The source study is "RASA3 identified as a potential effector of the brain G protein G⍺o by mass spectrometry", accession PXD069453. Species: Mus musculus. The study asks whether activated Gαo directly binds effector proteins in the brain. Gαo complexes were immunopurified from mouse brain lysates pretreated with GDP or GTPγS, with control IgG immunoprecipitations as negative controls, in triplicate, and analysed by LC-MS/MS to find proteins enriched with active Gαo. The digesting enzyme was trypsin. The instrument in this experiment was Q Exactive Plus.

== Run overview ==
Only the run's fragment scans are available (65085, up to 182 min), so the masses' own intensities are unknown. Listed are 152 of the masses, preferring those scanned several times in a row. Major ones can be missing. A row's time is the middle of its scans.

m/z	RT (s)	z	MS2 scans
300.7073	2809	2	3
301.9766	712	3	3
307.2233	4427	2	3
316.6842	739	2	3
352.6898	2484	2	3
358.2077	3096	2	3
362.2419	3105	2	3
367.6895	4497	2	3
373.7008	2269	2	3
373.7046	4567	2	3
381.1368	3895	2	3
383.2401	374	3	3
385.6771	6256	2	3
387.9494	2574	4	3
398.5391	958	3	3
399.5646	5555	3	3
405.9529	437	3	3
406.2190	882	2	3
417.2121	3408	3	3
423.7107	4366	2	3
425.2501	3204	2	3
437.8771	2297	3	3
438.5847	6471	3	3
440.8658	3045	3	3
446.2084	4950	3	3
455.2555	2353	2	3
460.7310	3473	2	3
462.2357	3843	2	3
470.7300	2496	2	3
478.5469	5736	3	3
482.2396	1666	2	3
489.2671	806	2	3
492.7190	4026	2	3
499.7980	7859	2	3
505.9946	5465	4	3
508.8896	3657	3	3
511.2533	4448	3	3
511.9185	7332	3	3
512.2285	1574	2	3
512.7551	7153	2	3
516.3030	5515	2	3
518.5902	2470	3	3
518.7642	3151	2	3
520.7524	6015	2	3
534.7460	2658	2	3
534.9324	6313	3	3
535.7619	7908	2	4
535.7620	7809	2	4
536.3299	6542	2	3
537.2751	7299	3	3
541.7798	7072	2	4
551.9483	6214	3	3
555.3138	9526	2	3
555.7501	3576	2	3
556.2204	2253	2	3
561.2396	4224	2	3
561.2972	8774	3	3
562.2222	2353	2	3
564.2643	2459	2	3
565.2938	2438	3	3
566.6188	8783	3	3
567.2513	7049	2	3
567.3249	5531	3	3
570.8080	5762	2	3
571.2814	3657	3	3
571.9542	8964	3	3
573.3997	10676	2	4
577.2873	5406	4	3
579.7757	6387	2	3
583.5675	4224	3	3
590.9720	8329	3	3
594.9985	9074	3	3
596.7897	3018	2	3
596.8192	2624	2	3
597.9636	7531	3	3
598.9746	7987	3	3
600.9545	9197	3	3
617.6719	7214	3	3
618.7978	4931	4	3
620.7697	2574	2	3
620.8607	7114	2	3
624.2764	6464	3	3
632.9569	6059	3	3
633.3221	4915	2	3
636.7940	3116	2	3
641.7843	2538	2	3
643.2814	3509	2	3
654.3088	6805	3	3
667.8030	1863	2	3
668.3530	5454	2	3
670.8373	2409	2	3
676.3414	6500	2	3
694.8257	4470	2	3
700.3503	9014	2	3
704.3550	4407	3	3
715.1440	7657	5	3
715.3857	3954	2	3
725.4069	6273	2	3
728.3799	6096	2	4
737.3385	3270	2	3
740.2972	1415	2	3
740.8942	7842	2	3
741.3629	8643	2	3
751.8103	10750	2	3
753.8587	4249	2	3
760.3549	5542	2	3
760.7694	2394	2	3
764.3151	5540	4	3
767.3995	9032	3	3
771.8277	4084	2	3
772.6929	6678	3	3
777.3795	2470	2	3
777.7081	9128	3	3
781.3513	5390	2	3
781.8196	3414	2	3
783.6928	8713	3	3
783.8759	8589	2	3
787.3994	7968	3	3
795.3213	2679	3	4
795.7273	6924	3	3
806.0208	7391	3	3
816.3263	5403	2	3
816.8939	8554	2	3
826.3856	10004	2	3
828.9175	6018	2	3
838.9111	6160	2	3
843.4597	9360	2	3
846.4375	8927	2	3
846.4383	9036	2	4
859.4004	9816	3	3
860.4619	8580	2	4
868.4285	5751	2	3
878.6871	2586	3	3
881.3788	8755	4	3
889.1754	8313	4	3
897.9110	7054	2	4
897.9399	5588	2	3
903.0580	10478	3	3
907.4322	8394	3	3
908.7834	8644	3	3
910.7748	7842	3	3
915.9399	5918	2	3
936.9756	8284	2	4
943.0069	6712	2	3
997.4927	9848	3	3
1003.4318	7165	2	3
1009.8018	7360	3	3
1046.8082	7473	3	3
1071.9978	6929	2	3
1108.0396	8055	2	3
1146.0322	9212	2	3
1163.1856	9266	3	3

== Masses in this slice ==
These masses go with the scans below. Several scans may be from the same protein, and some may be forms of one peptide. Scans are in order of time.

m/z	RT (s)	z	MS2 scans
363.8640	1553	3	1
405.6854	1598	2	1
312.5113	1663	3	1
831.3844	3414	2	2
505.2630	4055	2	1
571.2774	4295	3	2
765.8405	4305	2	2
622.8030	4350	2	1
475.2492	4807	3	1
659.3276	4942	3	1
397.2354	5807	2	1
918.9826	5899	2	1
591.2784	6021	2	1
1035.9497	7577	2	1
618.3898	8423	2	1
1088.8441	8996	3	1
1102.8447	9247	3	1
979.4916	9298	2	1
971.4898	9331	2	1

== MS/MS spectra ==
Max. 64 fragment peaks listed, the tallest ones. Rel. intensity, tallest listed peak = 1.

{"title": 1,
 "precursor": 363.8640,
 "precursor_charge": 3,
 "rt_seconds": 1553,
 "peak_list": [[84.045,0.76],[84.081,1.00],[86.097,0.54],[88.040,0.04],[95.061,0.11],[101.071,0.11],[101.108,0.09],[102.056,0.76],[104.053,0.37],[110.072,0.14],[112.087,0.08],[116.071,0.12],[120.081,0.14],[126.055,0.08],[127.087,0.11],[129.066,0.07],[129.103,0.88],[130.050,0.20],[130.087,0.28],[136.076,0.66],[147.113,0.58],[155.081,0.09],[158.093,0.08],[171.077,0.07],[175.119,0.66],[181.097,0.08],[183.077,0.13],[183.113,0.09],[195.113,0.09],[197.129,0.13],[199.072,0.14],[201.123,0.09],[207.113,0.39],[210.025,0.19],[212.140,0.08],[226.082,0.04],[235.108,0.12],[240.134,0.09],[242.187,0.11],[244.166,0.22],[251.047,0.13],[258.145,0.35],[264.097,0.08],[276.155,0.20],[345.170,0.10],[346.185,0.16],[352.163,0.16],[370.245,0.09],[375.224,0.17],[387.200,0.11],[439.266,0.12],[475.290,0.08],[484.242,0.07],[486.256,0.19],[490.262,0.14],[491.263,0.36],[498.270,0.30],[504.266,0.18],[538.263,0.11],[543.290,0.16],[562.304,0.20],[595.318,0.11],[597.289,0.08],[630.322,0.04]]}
Matched peaks:
m/z 84.081: imm(K-NH3)
m/z 129.103: y1-H2O
m/z 84.045: imm(E-H2O)
m/z 102.056: imm(E)
m/z 147.113: y1
m/z 86.097: imm(L/I)
m/z 258.145: y2-H2O
m/z 130.087: y1-NH3
m/z 276.155: y2
m/z 486.256: y4-H2O
m/z 504.266: y4
m/z 375.224: y3
m/z 352.163: y6-NH3 2+
m/z 439.266: b4-H2O
m/z 101.071: imm(Q)
m/z 242.187: b2
m/z 370.245: b3
m/z 101.108: a1
Interpretation: KLQSEEVEK
Reliability: 0.99

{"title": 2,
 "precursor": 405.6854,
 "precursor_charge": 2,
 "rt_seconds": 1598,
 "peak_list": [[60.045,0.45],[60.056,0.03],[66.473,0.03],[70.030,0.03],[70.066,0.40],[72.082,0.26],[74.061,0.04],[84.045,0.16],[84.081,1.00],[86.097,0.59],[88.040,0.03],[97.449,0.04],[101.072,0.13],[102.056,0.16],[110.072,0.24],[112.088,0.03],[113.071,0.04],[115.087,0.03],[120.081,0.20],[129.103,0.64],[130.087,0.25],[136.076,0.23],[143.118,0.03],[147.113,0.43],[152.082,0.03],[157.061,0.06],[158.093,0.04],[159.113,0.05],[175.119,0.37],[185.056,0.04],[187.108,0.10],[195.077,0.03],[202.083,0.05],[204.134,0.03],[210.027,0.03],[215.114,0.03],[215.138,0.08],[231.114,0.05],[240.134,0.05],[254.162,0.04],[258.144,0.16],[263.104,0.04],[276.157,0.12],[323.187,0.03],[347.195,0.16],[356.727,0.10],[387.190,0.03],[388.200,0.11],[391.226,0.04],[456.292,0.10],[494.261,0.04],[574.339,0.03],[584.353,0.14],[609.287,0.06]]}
Matched peaks:
m/z 84.081: imm(K-NH3)
m/z 129.103: y1-H2O
m/z 60.045: a1
m/z 147.113: y1
m/z 130.087: y1-NH3
m/z 120.081: imm(F)
m/z 84.045: imm(E-H2O)
m/z 258.144: y2-H2O
m/z 102.056: imm(E)
m/z 347.195: y3
m/z 276.157: y2
m/z 609.287: y5
m/z 202.083: b2
m/z 185.056: b2-NH3
m/z 494.261: y4
m/z 88.040: imm(D)
Interpretation: SNDFAEK
Reliability: 0.99

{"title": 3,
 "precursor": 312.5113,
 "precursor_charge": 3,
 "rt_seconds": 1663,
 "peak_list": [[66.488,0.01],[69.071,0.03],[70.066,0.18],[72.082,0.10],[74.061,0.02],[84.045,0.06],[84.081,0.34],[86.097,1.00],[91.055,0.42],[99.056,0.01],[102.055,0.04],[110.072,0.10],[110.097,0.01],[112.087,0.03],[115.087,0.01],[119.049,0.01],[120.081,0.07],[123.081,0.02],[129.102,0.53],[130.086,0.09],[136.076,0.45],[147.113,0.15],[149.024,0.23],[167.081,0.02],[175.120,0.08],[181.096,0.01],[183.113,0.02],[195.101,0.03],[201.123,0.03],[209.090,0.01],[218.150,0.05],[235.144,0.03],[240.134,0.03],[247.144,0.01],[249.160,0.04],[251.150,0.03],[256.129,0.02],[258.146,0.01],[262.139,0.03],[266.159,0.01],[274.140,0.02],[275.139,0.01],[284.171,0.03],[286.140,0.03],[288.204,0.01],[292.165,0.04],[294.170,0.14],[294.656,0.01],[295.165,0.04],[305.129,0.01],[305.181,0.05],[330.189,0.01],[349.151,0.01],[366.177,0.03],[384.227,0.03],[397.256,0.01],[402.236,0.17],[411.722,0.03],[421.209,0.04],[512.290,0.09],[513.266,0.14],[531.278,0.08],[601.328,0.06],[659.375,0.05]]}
Matched peaks:
m/z 86.097: imm(L/I)
m/z 129.102: y1-H2O
m/z 136.076: imm(Y)
m/z 84.081: imm(K-NH3)
m/z 70.066: imm(P)
m/z 402.236: y4
m/z 147.113: y1
m/z 513.266: y5-H2O
m/z 130.086: y1-NH3
m/z 531.278: y5
m/z 84.045: imm(E-H2O)
m/z 659.375: y6
m/z 218.150: y2
m/z 305.181: y3
m/z 292.165: YK internal
m/z 421.209: YKE internal
m/z 102.055: imm(E)
m/z 249.160: a2
m/z 201.123: y2-NH3
m/z 411.722: y7 2+
m/z 240.134: KE-H2O internal
m/z 384.227: y4-H2O
m/z 74.061: y1 2+
m/z 256.129: PSA internal
m/z 330.189: y6 2+
m/z 258.146: KE internal
Interpretation: LYKEPSAK
Reliability: 0.99

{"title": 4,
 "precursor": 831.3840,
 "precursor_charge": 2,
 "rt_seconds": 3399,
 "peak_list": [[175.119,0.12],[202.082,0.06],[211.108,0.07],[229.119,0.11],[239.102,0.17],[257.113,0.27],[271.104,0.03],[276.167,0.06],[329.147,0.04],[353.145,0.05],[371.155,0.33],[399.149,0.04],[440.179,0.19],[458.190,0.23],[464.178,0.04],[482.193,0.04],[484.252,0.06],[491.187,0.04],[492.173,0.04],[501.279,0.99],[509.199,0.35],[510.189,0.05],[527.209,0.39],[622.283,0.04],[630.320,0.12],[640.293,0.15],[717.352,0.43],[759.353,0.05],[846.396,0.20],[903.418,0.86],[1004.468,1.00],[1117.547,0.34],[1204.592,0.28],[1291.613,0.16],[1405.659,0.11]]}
Matched peaks: no assignments
Interpretation: no confident match

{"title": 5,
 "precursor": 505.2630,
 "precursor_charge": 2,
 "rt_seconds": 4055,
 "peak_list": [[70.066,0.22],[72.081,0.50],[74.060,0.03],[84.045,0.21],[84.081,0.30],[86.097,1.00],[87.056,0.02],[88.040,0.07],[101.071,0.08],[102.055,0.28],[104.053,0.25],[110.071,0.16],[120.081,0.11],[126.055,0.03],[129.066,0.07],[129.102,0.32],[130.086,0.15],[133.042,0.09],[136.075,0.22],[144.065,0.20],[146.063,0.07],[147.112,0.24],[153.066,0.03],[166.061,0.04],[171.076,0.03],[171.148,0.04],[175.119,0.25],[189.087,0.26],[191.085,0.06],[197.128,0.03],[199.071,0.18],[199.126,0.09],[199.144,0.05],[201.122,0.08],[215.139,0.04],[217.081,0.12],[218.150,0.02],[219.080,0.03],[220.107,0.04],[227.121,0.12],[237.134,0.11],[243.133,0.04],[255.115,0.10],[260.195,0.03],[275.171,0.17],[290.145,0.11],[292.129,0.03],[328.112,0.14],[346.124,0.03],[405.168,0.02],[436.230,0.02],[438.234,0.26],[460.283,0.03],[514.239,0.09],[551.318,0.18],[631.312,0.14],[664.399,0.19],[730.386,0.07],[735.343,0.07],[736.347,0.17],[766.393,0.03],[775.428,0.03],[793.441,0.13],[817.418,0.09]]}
Matched peaks:
m/z 86.097: imm(L/I)
m/z 129.102: y1-H2O
m/z 84.081: imm(K-NH3)
m/z 102.055: imm(E)
m/z 189.087: a2
m/z 438.234: y4
m/z 147.112: y1
m/z 136.075: imm(Y)
m/z 84.045: imm(E-H2O)
m/z 664.399: y6
m/z 551.318: y5
m/z 199.071: b2-H2O
m/z 275.171: y3
m/z 130.086: y1-NH3
m/z 328.112: b3-H2O
m/z 793.441: y7
m/z 217.081: b2
m/z 101.071: GA-CO internal
m/z 201.122: y2-NH3
m/z 129.066: GA internal
m/z 88.040: a1
m/z 243.133: EL internal
m/z 215.139: EL-CO internal
m/z 775.428: y7-H2O
m/z 292.129: YGA internal
m/z 74.060: imm(T)
m/z 346.124: b3
m/z 218.150: y2
Interpretation: DTELIYGAK
Reliability: 0.99

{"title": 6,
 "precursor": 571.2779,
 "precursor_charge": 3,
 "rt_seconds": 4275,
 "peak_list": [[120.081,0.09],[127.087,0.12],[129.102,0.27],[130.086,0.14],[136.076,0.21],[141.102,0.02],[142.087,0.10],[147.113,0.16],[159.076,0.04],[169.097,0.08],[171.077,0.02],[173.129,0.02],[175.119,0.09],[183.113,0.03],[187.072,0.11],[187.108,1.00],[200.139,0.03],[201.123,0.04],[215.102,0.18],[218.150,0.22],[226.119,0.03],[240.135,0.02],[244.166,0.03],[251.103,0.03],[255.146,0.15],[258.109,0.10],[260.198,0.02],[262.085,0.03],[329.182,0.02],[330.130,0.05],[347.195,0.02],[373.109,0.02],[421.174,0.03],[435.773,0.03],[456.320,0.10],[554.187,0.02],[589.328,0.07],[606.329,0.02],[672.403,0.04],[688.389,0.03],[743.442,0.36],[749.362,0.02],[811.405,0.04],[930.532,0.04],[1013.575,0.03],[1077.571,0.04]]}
Matched peaks:
m/z 187.108: a2
m/z 129.102: y1-H2O
m/z 218.150: y2
m/z 136.076: imm(Y)
m/z 215.102: b2
m/z 147.113: y1
m/z 130.086: y1-NH3
m/z 187.072: DA internal
m/z 258.109: DAA internal
m/z 589.328: y5
m/z 330.130: b3
m/z 930.532: y8
m/z 159.076: DA-CO internal
m/z 201.123: y2-NH3
m/z 1077.571: y9
m/z 421.174: DAAY internal
m/z 200.139: y2-H2O
m/z 688.389: y6
m/z 262.085: M(+15.99)N internal
m/z 749.362: y13 2+
m/z 329.182: y3-H2O
m/z 347.195: y3
Interpretation: DVDAAYM(+15.99)NKVELEAK
Reliability: 0.70
Runners-up: DVDSAYMNKVELEAK, probability 0.10; DVDAAYM(+15.99)NKVELQ(+0.98)AK, probability 0.05

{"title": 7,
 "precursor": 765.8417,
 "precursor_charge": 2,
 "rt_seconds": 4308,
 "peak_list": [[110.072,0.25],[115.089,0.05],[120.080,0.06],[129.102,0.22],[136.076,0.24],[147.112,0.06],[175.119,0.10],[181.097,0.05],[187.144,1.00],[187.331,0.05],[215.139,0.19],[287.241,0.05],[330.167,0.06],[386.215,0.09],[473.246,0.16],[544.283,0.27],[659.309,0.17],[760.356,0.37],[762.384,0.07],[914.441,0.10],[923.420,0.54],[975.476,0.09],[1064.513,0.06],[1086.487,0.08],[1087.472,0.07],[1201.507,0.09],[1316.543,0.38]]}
Matched peaks:
m/z 187.144: a2
m/z 923.420: y8
m/z 1316.543: y11
m/z 760.356: y7
m/z 544.283: y5
m/z 136.076: imm(Y)
m/z 215.139: b2
m/z 659.309: y6
m/z 473.246: y4
m/z 175.119: y1
m/z 1201.507: y10
m/z 386.215: y3
m/z 1086.487: y9
m/z 330.167: b3
Interpretation: TLDDYYTDASPNR
Reliability: 0.99

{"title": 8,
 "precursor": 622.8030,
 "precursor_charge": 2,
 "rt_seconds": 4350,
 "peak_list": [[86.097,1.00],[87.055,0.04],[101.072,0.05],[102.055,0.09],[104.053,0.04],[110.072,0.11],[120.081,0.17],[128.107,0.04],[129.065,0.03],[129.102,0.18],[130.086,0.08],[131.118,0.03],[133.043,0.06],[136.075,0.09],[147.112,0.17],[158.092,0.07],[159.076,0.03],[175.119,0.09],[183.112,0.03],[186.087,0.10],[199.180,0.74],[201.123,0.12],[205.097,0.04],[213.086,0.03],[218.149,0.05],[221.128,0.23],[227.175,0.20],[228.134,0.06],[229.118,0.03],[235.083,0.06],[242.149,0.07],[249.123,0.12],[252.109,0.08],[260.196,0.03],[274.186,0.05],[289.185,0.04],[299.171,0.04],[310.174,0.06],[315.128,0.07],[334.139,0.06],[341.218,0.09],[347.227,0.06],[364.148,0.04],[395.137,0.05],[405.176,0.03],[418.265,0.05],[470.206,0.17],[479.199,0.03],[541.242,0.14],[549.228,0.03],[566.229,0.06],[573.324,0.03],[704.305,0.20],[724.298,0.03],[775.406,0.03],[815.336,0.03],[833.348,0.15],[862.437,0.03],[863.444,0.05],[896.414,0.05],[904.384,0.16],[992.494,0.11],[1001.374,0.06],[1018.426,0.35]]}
Matched peaks:
m/z 86.097: imm(L/I)
m/z 199.180: a2
m/z 1018.426: y8
m/z 227.175: b2
m/z 704.305: y5
m/z 129.102: y1-H2O
m/z 147.112: y1
m/z 470.206: y3
m/z 904.384: y7
m/z 833.348: y6
m/z 541.242: y4
m/z 186.087: NA internal
m/z 136.075: imm(Y)
m/z 341.218: b3
m/z 102.055: imm(E)
m/z 130.086: y1-NH3
m/z 315.128: NAE internal
m/z 158.092: NA-CO internal
m/z 228.134: IN internal
m/z 310.174: y2
m/z 133.043: imm(C(cam))
m/z 395.137: YAC(+57.02) internal
m/z 364.148: AEY internal
m/z 87.055: imm(N)
m/z 299.171: INA internal
m/z 815.336: y6-H2O
Interpretation: LINAEYAC(+57.02)YK
Reliability: 0.99

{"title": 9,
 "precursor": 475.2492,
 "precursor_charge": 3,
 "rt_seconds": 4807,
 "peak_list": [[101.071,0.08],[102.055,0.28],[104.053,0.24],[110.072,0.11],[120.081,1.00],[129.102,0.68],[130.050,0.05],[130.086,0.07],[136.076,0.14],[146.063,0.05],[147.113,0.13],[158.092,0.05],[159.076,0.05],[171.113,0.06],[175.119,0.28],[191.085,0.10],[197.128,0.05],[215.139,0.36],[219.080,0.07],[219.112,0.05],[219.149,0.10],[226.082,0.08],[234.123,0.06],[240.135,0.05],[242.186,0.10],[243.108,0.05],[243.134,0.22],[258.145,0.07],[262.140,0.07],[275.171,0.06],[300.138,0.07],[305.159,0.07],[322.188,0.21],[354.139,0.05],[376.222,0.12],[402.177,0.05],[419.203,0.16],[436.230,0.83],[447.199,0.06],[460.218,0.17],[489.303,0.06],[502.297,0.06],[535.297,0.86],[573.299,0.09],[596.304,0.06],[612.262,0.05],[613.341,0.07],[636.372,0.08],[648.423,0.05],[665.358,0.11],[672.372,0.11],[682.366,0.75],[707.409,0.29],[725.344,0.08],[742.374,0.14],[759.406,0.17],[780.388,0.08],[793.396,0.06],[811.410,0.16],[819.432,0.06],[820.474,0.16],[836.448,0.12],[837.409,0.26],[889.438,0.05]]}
Matched peaks:
m/z 120.081: imm(F)
m/z 535.297: y4
m/z 436.230: y3
m/z 682.366: y5
m/z 175.119: y1
m/z 102.055: imm(E)
m/z 322.188: y2
m/z 811.410: y6
m/z 419.203: y3-NH3
m/z 742.374: b6
m/z 242.186: b2
m/z 725.344: b6-NH3
m/z 101.071: imm(Q)
m/z 305.159: y2-NH3
m/z 258.145: KE internal
m/z 793.396: y6-H2O
m/z 596.304: b5-NH3
m/z 158.092: y1-NH3
m/z 889.438: b7
m/z 243.108: NQ internal
m/z 240.135: KE-H2O internal
Interpretation: LKENQEFVNFR
Reliability: 0.98

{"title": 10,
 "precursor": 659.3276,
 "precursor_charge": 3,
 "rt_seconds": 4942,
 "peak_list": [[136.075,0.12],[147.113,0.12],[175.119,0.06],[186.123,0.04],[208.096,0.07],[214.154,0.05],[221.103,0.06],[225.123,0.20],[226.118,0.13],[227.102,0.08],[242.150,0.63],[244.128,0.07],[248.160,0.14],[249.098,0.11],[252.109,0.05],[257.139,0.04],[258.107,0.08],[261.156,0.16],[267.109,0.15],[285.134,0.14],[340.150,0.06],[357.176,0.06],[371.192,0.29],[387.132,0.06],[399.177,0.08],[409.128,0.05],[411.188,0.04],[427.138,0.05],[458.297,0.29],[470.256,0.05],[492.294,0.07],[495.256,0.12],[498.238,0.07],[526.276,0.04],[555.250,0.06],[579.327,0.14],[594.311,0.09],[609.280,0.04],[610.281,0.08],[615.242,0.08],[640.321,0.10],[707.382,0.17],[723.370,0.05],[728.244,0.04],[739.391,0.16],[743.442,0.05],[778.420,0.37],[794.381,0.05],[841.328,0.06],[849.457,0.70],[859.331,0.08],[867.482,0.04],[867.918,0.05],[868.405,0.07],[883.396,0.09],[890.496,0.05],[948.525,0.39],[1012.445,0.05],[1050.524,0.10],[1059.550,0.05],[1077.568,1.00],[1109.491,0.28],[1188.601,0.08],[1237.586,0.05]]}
Matched peaks:
m/z 242.150: b2
m/z 1109.491: y9
m/z 225.123: b2-NH3
m/z 261.156: y2
m/z 739.391: b6
m/z 136.075: imm(Y)
m/z 495.256: y4
m/z 147.113: y1
m/z 640.321: b5
m/z 883.396: y7
m/z 610.281: y5
m/z 615.242: PEC(+57.02)LD internal
m/z 399.177: FHN internal
m/z 244.128: y2-NH3
m/z 387.132: PEC(+57.02) internal
m/z 555.250: y9 2+
m/z 723.370: y6
m/z 867.918: y14 2+
m/z 1012.445: y8
m/z 794.381: y13 2+
m/z 1237.586: y10
m/z 214.154: a2
m/z 526.276: b4
m/z 867.482: b7
Interpretation: LQFHNVKPEC(+57.02)LDAYNK
Reliability: 0.99

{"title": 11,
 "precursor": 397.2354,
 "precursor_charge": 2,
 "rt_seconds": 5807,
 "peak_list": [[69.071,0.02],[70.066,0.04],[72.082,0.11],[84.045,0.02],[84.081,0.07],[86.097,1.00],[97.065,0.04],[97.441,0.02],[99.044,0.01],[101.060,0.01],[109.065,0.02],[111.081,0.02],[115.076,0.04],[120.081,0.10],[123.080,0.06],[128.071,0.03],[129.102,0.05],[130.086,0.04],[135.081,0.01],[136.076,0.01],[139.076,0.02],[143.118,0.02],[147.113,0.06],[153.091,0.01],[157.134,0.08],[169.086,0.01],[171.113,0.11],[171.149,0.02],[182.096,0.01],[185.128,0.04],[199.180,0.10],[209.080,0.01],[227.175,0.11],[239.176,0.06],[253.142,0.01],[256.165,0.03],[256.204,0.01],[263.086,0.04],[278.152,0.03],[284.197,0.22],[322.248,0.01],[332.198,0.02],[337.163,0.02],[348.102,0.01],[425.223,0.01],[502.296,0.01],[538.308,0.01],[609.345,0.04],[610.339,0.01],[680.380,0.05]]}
Matched peaks:
m/z 86.097: imm(L/I)
m/z 120.081: imm(F)
m/z 157.134: a2
m/z 84.081: imm(K-NH3)
m/z 147.113: y1
m/z 129.102: y1-H2O
m/z 680.380: y6
m/z 185.128: b2
m/z 609.345: y5
m/z 130.086: y1-NH3
m/z 278.152: y2
m/z 256.165: b3
m/z 332.198: ALF internal
m/z 425.223: y3
m/z 538.308: y4
Interpretation: IAALFMK
Reliability: 0.99

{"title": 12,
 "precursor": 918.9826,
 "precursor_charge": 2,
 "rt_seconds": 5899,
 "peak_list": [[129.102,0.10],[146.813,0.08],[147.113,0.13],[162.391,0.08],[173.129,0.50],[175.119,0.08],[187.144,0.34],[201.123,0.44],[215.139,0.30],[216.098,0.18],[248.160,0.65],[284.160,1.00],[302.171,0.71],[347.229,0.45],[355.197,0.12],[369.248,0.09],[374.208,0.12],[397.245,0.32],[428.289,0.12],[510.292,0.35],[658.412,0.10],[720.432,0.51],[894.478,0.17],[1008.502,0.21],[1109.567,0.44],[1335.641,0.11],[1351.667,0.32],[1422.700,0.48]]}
Matched peaks:
m/z 284.160: b3-H2O
m/z 302.171: b3
m/z 248.160: y2
m/z 720.432: y6
m/z 173.129: a2
m/z 1422.700: y12
m/z 347.229: y3
m/z 201.123: b2
m/z 1109.567: y9
m/z 510.292: y4
m/z 187.144: IT-CO internal
m/z 1351.667: y11
m/z 397.245: b4-H2O
m/z 215.139: IT internal
m/z 216.098: TN internal
m/z 894.478: y7
m/z 147.113: y1
m/z 374.208: PLY internal
m/z 129.102: y1-H2O
Interpretation: SITIANQTNC(+71.04)PLYVTK
Reliability: 0.90

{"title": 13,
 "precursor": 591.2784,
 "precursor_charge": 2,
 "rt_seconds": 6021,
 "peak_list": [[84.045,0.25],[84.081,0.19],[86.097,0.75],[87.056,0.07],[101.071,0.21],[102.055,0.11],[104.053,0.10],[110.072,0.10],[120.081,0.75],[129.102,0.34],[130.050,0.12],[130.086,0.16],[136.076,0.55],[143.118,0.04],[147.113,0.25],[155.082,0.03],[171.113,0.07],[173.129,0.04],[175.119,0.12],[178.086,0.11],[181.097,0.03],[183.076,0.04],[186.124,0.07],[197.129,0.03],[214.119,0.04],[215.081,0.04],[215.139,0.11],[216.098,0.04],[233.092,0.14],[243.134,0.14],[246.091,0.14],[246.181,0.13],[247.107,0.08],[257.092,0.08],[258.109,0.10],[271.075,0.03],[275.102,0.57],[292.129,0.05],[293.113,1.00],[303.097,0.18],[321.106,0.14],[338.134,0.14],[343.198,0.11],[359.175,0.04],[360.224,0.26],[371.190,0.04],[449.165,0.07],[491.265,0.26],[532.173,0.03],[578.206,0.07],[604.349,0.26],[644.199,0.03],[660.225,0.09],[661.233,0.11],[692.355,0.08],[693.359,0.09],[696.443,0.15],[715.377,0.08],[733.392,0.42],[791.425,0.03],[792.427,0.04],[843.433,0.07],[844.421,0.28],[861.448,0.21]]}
Matched peaks:
m/z 293.113: a2
m/z 86.097: imm(L/I)
m/z 136.076: imm(Y)
m/z 733.392: y6
m/z 129.102: y1-H2O
m/z 844.421: y7-NH3
m/z 604.349: y5
m/z 360.224: y3
m/z 491.265: y4
m/z 84.045: imm(E-H2O)
m/z 147.113: y1
m/z 861.448: y7
m/z 101.071: imm(Q)
m/z 84.081: imm(K-NH3)
m/z 303.097: b2-H2O
m/z 130.086: y1-NH3
m/z 246.091: MN internal
m/z 243.134: EL internal
m/z 321.106: b2
m/z 246.181: y2
m/z 130.050: a1
m/z 102.055: imm(E)
m/z 215.139: EL-CO internal
m/z 343.198: y3-NH3
m/z 258.109: QE internal
m/z 104.053: imm(M)
m/z 715.377: y6-H2O
m/z 449.165: b3
m/z 843.433: y7-H2O
m/z 87.056: imm(N)
m/z 578.206: b4
m/z 186.124: NV-CO internal
m/z 292.129: YQ internal
m/z 371.190: QEL internal
m/z 359.175: LMN internal
m/z 214.119: NV internal
Interpretation: (+27.99)-EYQELMNVK
Reliability: 0.85

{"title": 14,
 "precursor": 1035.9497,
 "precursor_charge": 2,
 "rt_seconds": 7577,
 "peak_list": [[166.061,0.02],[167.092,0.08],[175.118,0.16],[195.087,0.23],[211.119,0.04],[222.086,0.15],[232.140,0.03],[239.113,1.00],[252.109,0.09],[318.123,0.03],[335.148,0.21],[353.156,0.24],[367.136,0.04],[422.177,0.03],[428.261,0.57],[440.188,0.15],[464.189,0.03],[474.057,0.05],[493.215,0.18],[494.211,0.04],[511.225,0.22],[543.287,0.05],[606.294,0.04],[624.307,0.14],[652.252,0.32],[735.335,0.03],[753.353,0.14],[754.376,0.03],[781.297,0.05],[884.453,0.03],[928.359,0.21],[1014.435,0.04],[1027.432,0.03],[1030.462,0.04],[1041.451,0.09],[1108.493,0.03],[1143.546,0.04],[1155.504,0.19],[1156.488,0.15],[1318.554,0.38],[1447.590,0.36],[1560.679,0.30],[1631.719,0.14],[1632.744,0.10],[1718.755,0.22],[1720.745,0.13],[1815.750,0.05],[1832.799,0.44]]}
Matched peaks:
m/z 239.113: b2
m/z 1832.799: y15
m/z 1318.554: y10
m/z 1447.590: y11
m/z 652.252: y5
m/z 1560.679: y12
m/z 353.156: b3
m/z 1718.755: y14
m/z 511.225: b5
m/z 335.148: y2
m/z 928.359: y7
m/z 1155.504: y9
m/z 493.215: b5-H2O
m/z 175.118: y1
m/z 440.188: b4
m/z 753.353: b7
m/z 624.307: b6
m/z 1631.719: y13
m/z 1041.451: y8
m/z 252.109: HN internal
m/z 1815.750: y15-NH3
m/z 781.297: y6
m/z 606.294: b6-H2O
m/z 1030.462: b9
m/z 1143.546: b10
m/z 211.119: a2
m/z 464.189: y3
m/z 1027.432: parent-NH3 2+
m/z 422.177: b4-H2O
m/z 318.123: y2-NH3
m/z 735.335: b7-H2O
Interpretation: THNSALEYNIFEGMEC(+57.02)R
Reliability: 0.99

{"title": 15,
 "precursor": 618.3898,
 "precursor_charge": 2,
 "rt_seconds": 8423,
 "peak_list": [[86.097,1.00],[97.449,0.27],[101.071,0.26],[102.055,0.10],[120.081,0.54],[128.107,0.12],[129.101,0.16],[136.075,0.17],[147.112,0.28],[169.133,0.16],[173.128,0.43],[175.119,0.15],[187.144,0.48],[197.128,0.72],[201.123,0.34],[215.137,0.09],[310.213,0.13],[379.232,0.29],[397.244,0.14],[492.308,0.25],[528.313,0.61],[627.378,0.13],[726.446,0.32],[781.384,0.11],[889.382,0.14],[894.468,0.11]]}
Matched peaks:
m/z 86.097: imm(L/I)
m/z 197.128: b2
m/z 528.313: y6
m/z 173.128: LS-CO internal
m/z 201.123: LS internal
m/z 726.446: y8
m/z 379.232: b4-H2O
m/z 147.112: y1
m/z 129.101: y1-H2O
m/z 169.133: a2
m/z 397.244: b4
m/z 627.378: y7
m/z 310.213: b3
Interpretation: (+26.02)-LGLSLVVPGGGIK
Reliability: 0.90

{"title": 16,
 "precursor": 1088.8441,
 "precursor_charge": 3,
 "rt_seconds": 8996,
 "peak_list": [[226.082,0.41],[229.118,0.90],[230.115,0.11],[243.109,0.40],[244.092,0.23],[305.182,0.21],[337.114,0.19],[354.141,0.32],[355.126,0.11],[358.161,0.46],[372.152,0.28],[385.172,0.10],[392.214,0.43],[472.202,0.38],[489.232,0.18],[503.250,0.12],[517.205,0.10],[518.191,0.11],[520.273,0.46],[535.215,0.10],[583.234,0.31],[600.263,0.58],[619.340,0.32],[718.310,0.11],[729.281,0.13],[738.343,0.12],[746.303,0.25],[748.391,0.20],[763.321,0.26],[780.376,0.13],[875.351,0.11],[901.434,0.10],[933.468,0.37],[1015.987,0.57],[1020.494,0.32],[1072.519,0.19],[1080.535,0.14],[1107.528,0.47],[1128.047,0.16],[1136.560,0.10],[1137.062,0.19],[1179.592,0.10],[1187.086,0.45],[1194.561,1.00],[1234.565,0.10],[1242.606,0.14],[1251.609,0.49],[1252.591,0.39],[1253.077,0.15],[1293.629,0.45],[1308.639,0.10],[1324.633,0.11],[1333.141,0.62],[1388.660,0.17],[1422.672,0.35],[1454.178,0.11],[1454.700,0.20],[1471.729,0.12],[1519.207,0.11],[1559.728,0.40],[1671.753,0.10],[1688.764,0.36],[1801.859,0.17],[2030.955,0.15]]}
Matched peaks:
m/z 1194.561: y12
m/z 229.118: b2
m/z 1333.141: y24 2+
m/z 600.263: b5
m/z 1015.987: y19 2+
m/z 1251.609: y23 2+
m/z 1107.528: y11
m/z 358.161: b3
m/z 520.273: y5
m/z 1293.629: y13
m/z 1187.086: y22 2+
m/z 392.214: y4
m/z 226.082: EN-H2O internal
m/z 1559.728: y15
m/z 243.109: NQ internal
m/z 472.202: b4
m/z 933.468: y9
m/z 1688.764: y16
m/z 1422.672: y14
m/z 619.340: y6
m/z 354.141: ENQ-H2O internal
m/z 1020.494: y10
m/z 583.234: b5-NH3
m/z 372.152: ENQ internal
m/z 763.321: b6
m/z 746.303: b6-NH3
m/z 244.092: EN internal
m/z 305.182: y3
m/z 748.391: y7
m/z 1137.062: y21 2+ M+1
m/z 1072.519: y20 2+
m/z 1388.660: y25-NH3 2+
m/z 1801.859: y17
m/z 1128.047: y21-NH3 2+
m/z 2030.955: y19
m/z 1242.606: y23-H2O 2+
m/z 780.376: y15 2+
m/z 503.250: y5-NH3
m/z 1324.633: y24-NH3 2+
m/z 230.115: TQ internal
m/z 1454.178: y26 2+
m/z 875.351: b7-NH3
m/z 1234.565: b10
m/z 901.434: y17 2+
m/z 1671.753: y16-NH3
m/z 535.215: ENQY internal
m/z 1136.560: y21 2+
Interpretation: DIENQYETQITQIEHEVSSSGQEVQSSAK
Reliability: 0.99

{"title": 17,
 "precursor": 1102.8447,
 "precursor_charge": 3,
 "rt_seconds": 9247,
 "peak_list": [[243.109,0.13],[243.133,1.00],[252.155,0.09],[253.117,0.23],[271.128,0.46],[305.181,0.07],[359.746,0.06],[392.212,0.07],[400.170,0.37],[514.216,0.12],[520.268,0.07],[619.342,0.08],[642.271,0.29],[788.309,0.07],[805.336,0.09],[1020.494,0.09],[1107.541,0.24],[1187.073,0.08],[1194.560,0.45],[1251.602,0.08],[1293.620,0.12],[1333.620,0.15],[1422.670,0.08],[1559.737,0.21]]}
Against scan 16, the neutral mass is about 42.00 Da heavier. Recurring here: scan 16's y10, y11, y12, y13, y14, y15, y22 2+ and y23 2+. Shifted by that mass: scan 16's b2 to 271.128, b3 to 400.170, b4 to 514.216, b5 to 642.271, b6 to 805.336.
Matched peaks:
m/z 243.133: a2
m/z 271.128: b2
m/z 1194.560: y12
m/z 400.170: b3
m/z 642.271: b5
m/z 1107.541: y11
m/z 253.117: b2-H2O
m/z 1559.737: y15
m/z 243.109: NQ internal
m/z 1293.620: y13
m/z 514.216: b4
m/z 805.336: b6
m/z 1020.494: y10
m/z 619.342: y6
m/z 1251.602: y23 2+
m/z 1422.670: y14
m/z 1187.073: y22 2+
m/z 305.181: y3
m/z 520.268: y5
m/z 392.212: y4
m/z 788.309: b6-NH3
Interpretation: (+42.01)-DIENQYETQITQIEHEVSSSGQEVQSSAK
Reliability: 0.90

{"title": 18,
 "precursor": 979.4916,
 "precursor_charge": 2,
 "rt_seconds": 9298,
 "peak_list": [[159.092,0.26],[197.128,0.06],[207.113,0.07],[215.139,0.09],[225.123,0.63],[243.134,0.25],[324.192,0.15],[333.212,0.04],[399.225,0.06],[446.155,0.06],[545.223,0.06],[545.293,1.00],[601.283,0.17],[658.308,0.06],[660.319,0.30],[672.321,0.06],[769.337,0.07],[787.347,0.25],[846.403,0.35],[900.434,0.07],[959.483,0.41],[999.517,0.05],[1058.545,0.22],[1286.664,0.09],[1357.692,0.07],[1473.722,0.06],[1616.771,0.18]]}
Matched peaks:
m/z 545.293: y5
m/z 225.123: b2-H2O
m/z 959.483: y8
m/z 846.403: y7
m/z 660.319: y6
m/z 159.092: imm(W)
m/z 243.134: b2
m/z 787.347: b8
m/z 1058.545: y9
m/z 1616.771: y15
m/z 601.283: b6
m/z 324.192: b3-H2O
m/z 215.139: a2
m/z 1286.664: y11
m/z 900.434: b9
m/z 769.337: b8-H2O
m/z 1357.692: y12
m/z 672.321: b7
m/z 399.225: b4
m/z 333.212: y3
Interpretation: (+42.01)-ISVGSDADLVIWDPDSVK
Reliability: 0.90

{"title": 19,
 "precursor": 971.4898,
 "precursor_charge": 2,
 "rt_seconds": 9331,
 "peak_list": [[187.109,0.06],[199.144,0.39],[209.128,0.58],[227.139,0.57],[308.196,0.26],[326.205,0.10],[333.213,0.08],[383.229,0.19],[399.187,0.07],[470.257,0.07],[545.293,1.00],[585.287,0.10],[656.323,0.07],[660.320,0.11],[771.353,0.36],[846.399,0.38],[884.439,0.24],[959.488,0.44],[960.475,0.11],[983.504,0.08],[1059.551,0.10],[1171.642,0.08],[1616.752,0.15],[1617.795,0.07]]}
Relative to scan 18, the neutral mass is about 16.00 Da lighter. The peaks in common include that scan's y3, y5, y6, y7 and y8. Shifted by that mass: that scan's b4 to 383.229, b6 to 585.287, b7 to 656.323, b8 to 771.353, b9 to 884.439.
Matched peaks:
m/z 545.293: y5
m/z 209.128: b2-H2O
m/z 227.139: b2
m/z 959.488: y8
m/z 199.144: a2
m/z 846.399: y7
m/z 771.353: b8
m/z 308.196: b3-H2O
m/z 884.439: b9
m/z 383.229: b4
m/z 660.320: y6
m/z 585.287: b6
m/z 326.205: b3
m/z 983.504: b10
m/z 333.213: y3
m/z 1171.642: y10
m/z 656.323: b7
m/z 399.187: PDSV internal
m/z 470.257: b5
m/z 187.109: SV internal
Interpretation: (+26.02)-ISVGSDADLVIWDPDSVK
Reliability: 0.90

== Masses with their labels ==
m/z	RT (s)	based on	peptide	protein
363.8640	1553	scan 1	KLQSEEVEK	Camk4
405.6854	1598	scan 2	SNDFAEK	Lclat1
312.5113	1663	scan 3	LYKEPSAK	Camsap3 (or a close relative)
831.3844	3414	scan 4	unlabelled	-
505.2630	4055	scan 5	DTELIYGAK	Nos1
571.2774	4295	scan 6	DVDAAYM(+15.99)NKVELEAK (uncertain)	KRT5 of Homo sapiens (or a close relative), a contaminant, if the peptide is right
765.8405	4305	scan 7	TLDDYYTDASPNR	Abhd3
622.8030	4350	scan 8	LINAEYAC(+57.02)YK	Rap1gap
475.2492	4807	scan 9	LKENQEFVNFR	Nipsnap2
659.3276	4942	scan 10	LQFHNVKPEC(+57.02)LDAYNK	Nipsnap2
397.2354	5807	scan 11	IAALFMK	Sgsm1
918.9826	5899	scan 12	SITIANQTNC(+71.04)PLYVTK	Dpysl2
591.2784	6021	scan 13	(+27.99)-EYQELMNVK	KRT6A of Homo sapiens (or a close relative), a contaminant
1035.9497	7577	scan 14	THNSALEYNIFEGMEC(+57.02)R	Dpysl2
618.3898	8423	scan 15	(+26.02)-LGLSLVVPGGGIK	Napg
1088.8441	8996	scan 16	DIENQYETQITQIEHEVSSSGQEVQSSAK	KRT9 of Homo sapiens (or a close relative), a contaminant
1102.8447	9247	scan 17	(+42.01)-DIENQYETQITQIEHEVSSSGQEVQSSAK	KRT9 of Homo sapiens (or a close relative), a contaminant
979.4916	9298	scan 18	(+42.01)-ISVGSDADLVIWDPDSVK	Dpysl2
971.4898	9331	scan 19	(+26.02)-ISVGSDADLVIWDPDSVK	Dpysl2

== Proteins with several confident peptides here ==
- Scans 9 and 10: 2 peptides of Protein NipSnap homolog 2 (Nipsnap2, O55126). These scans cover residues 71-86 and 139-149 of its 281 residues.
- Scans 12, 14, 18 and 19: 3 peptides of Dihydropyrimidinase-related protein 2 (Dpysl2, O08553). These scans cover residues 239-254, 401-418 and 424-440 of its 572 residues.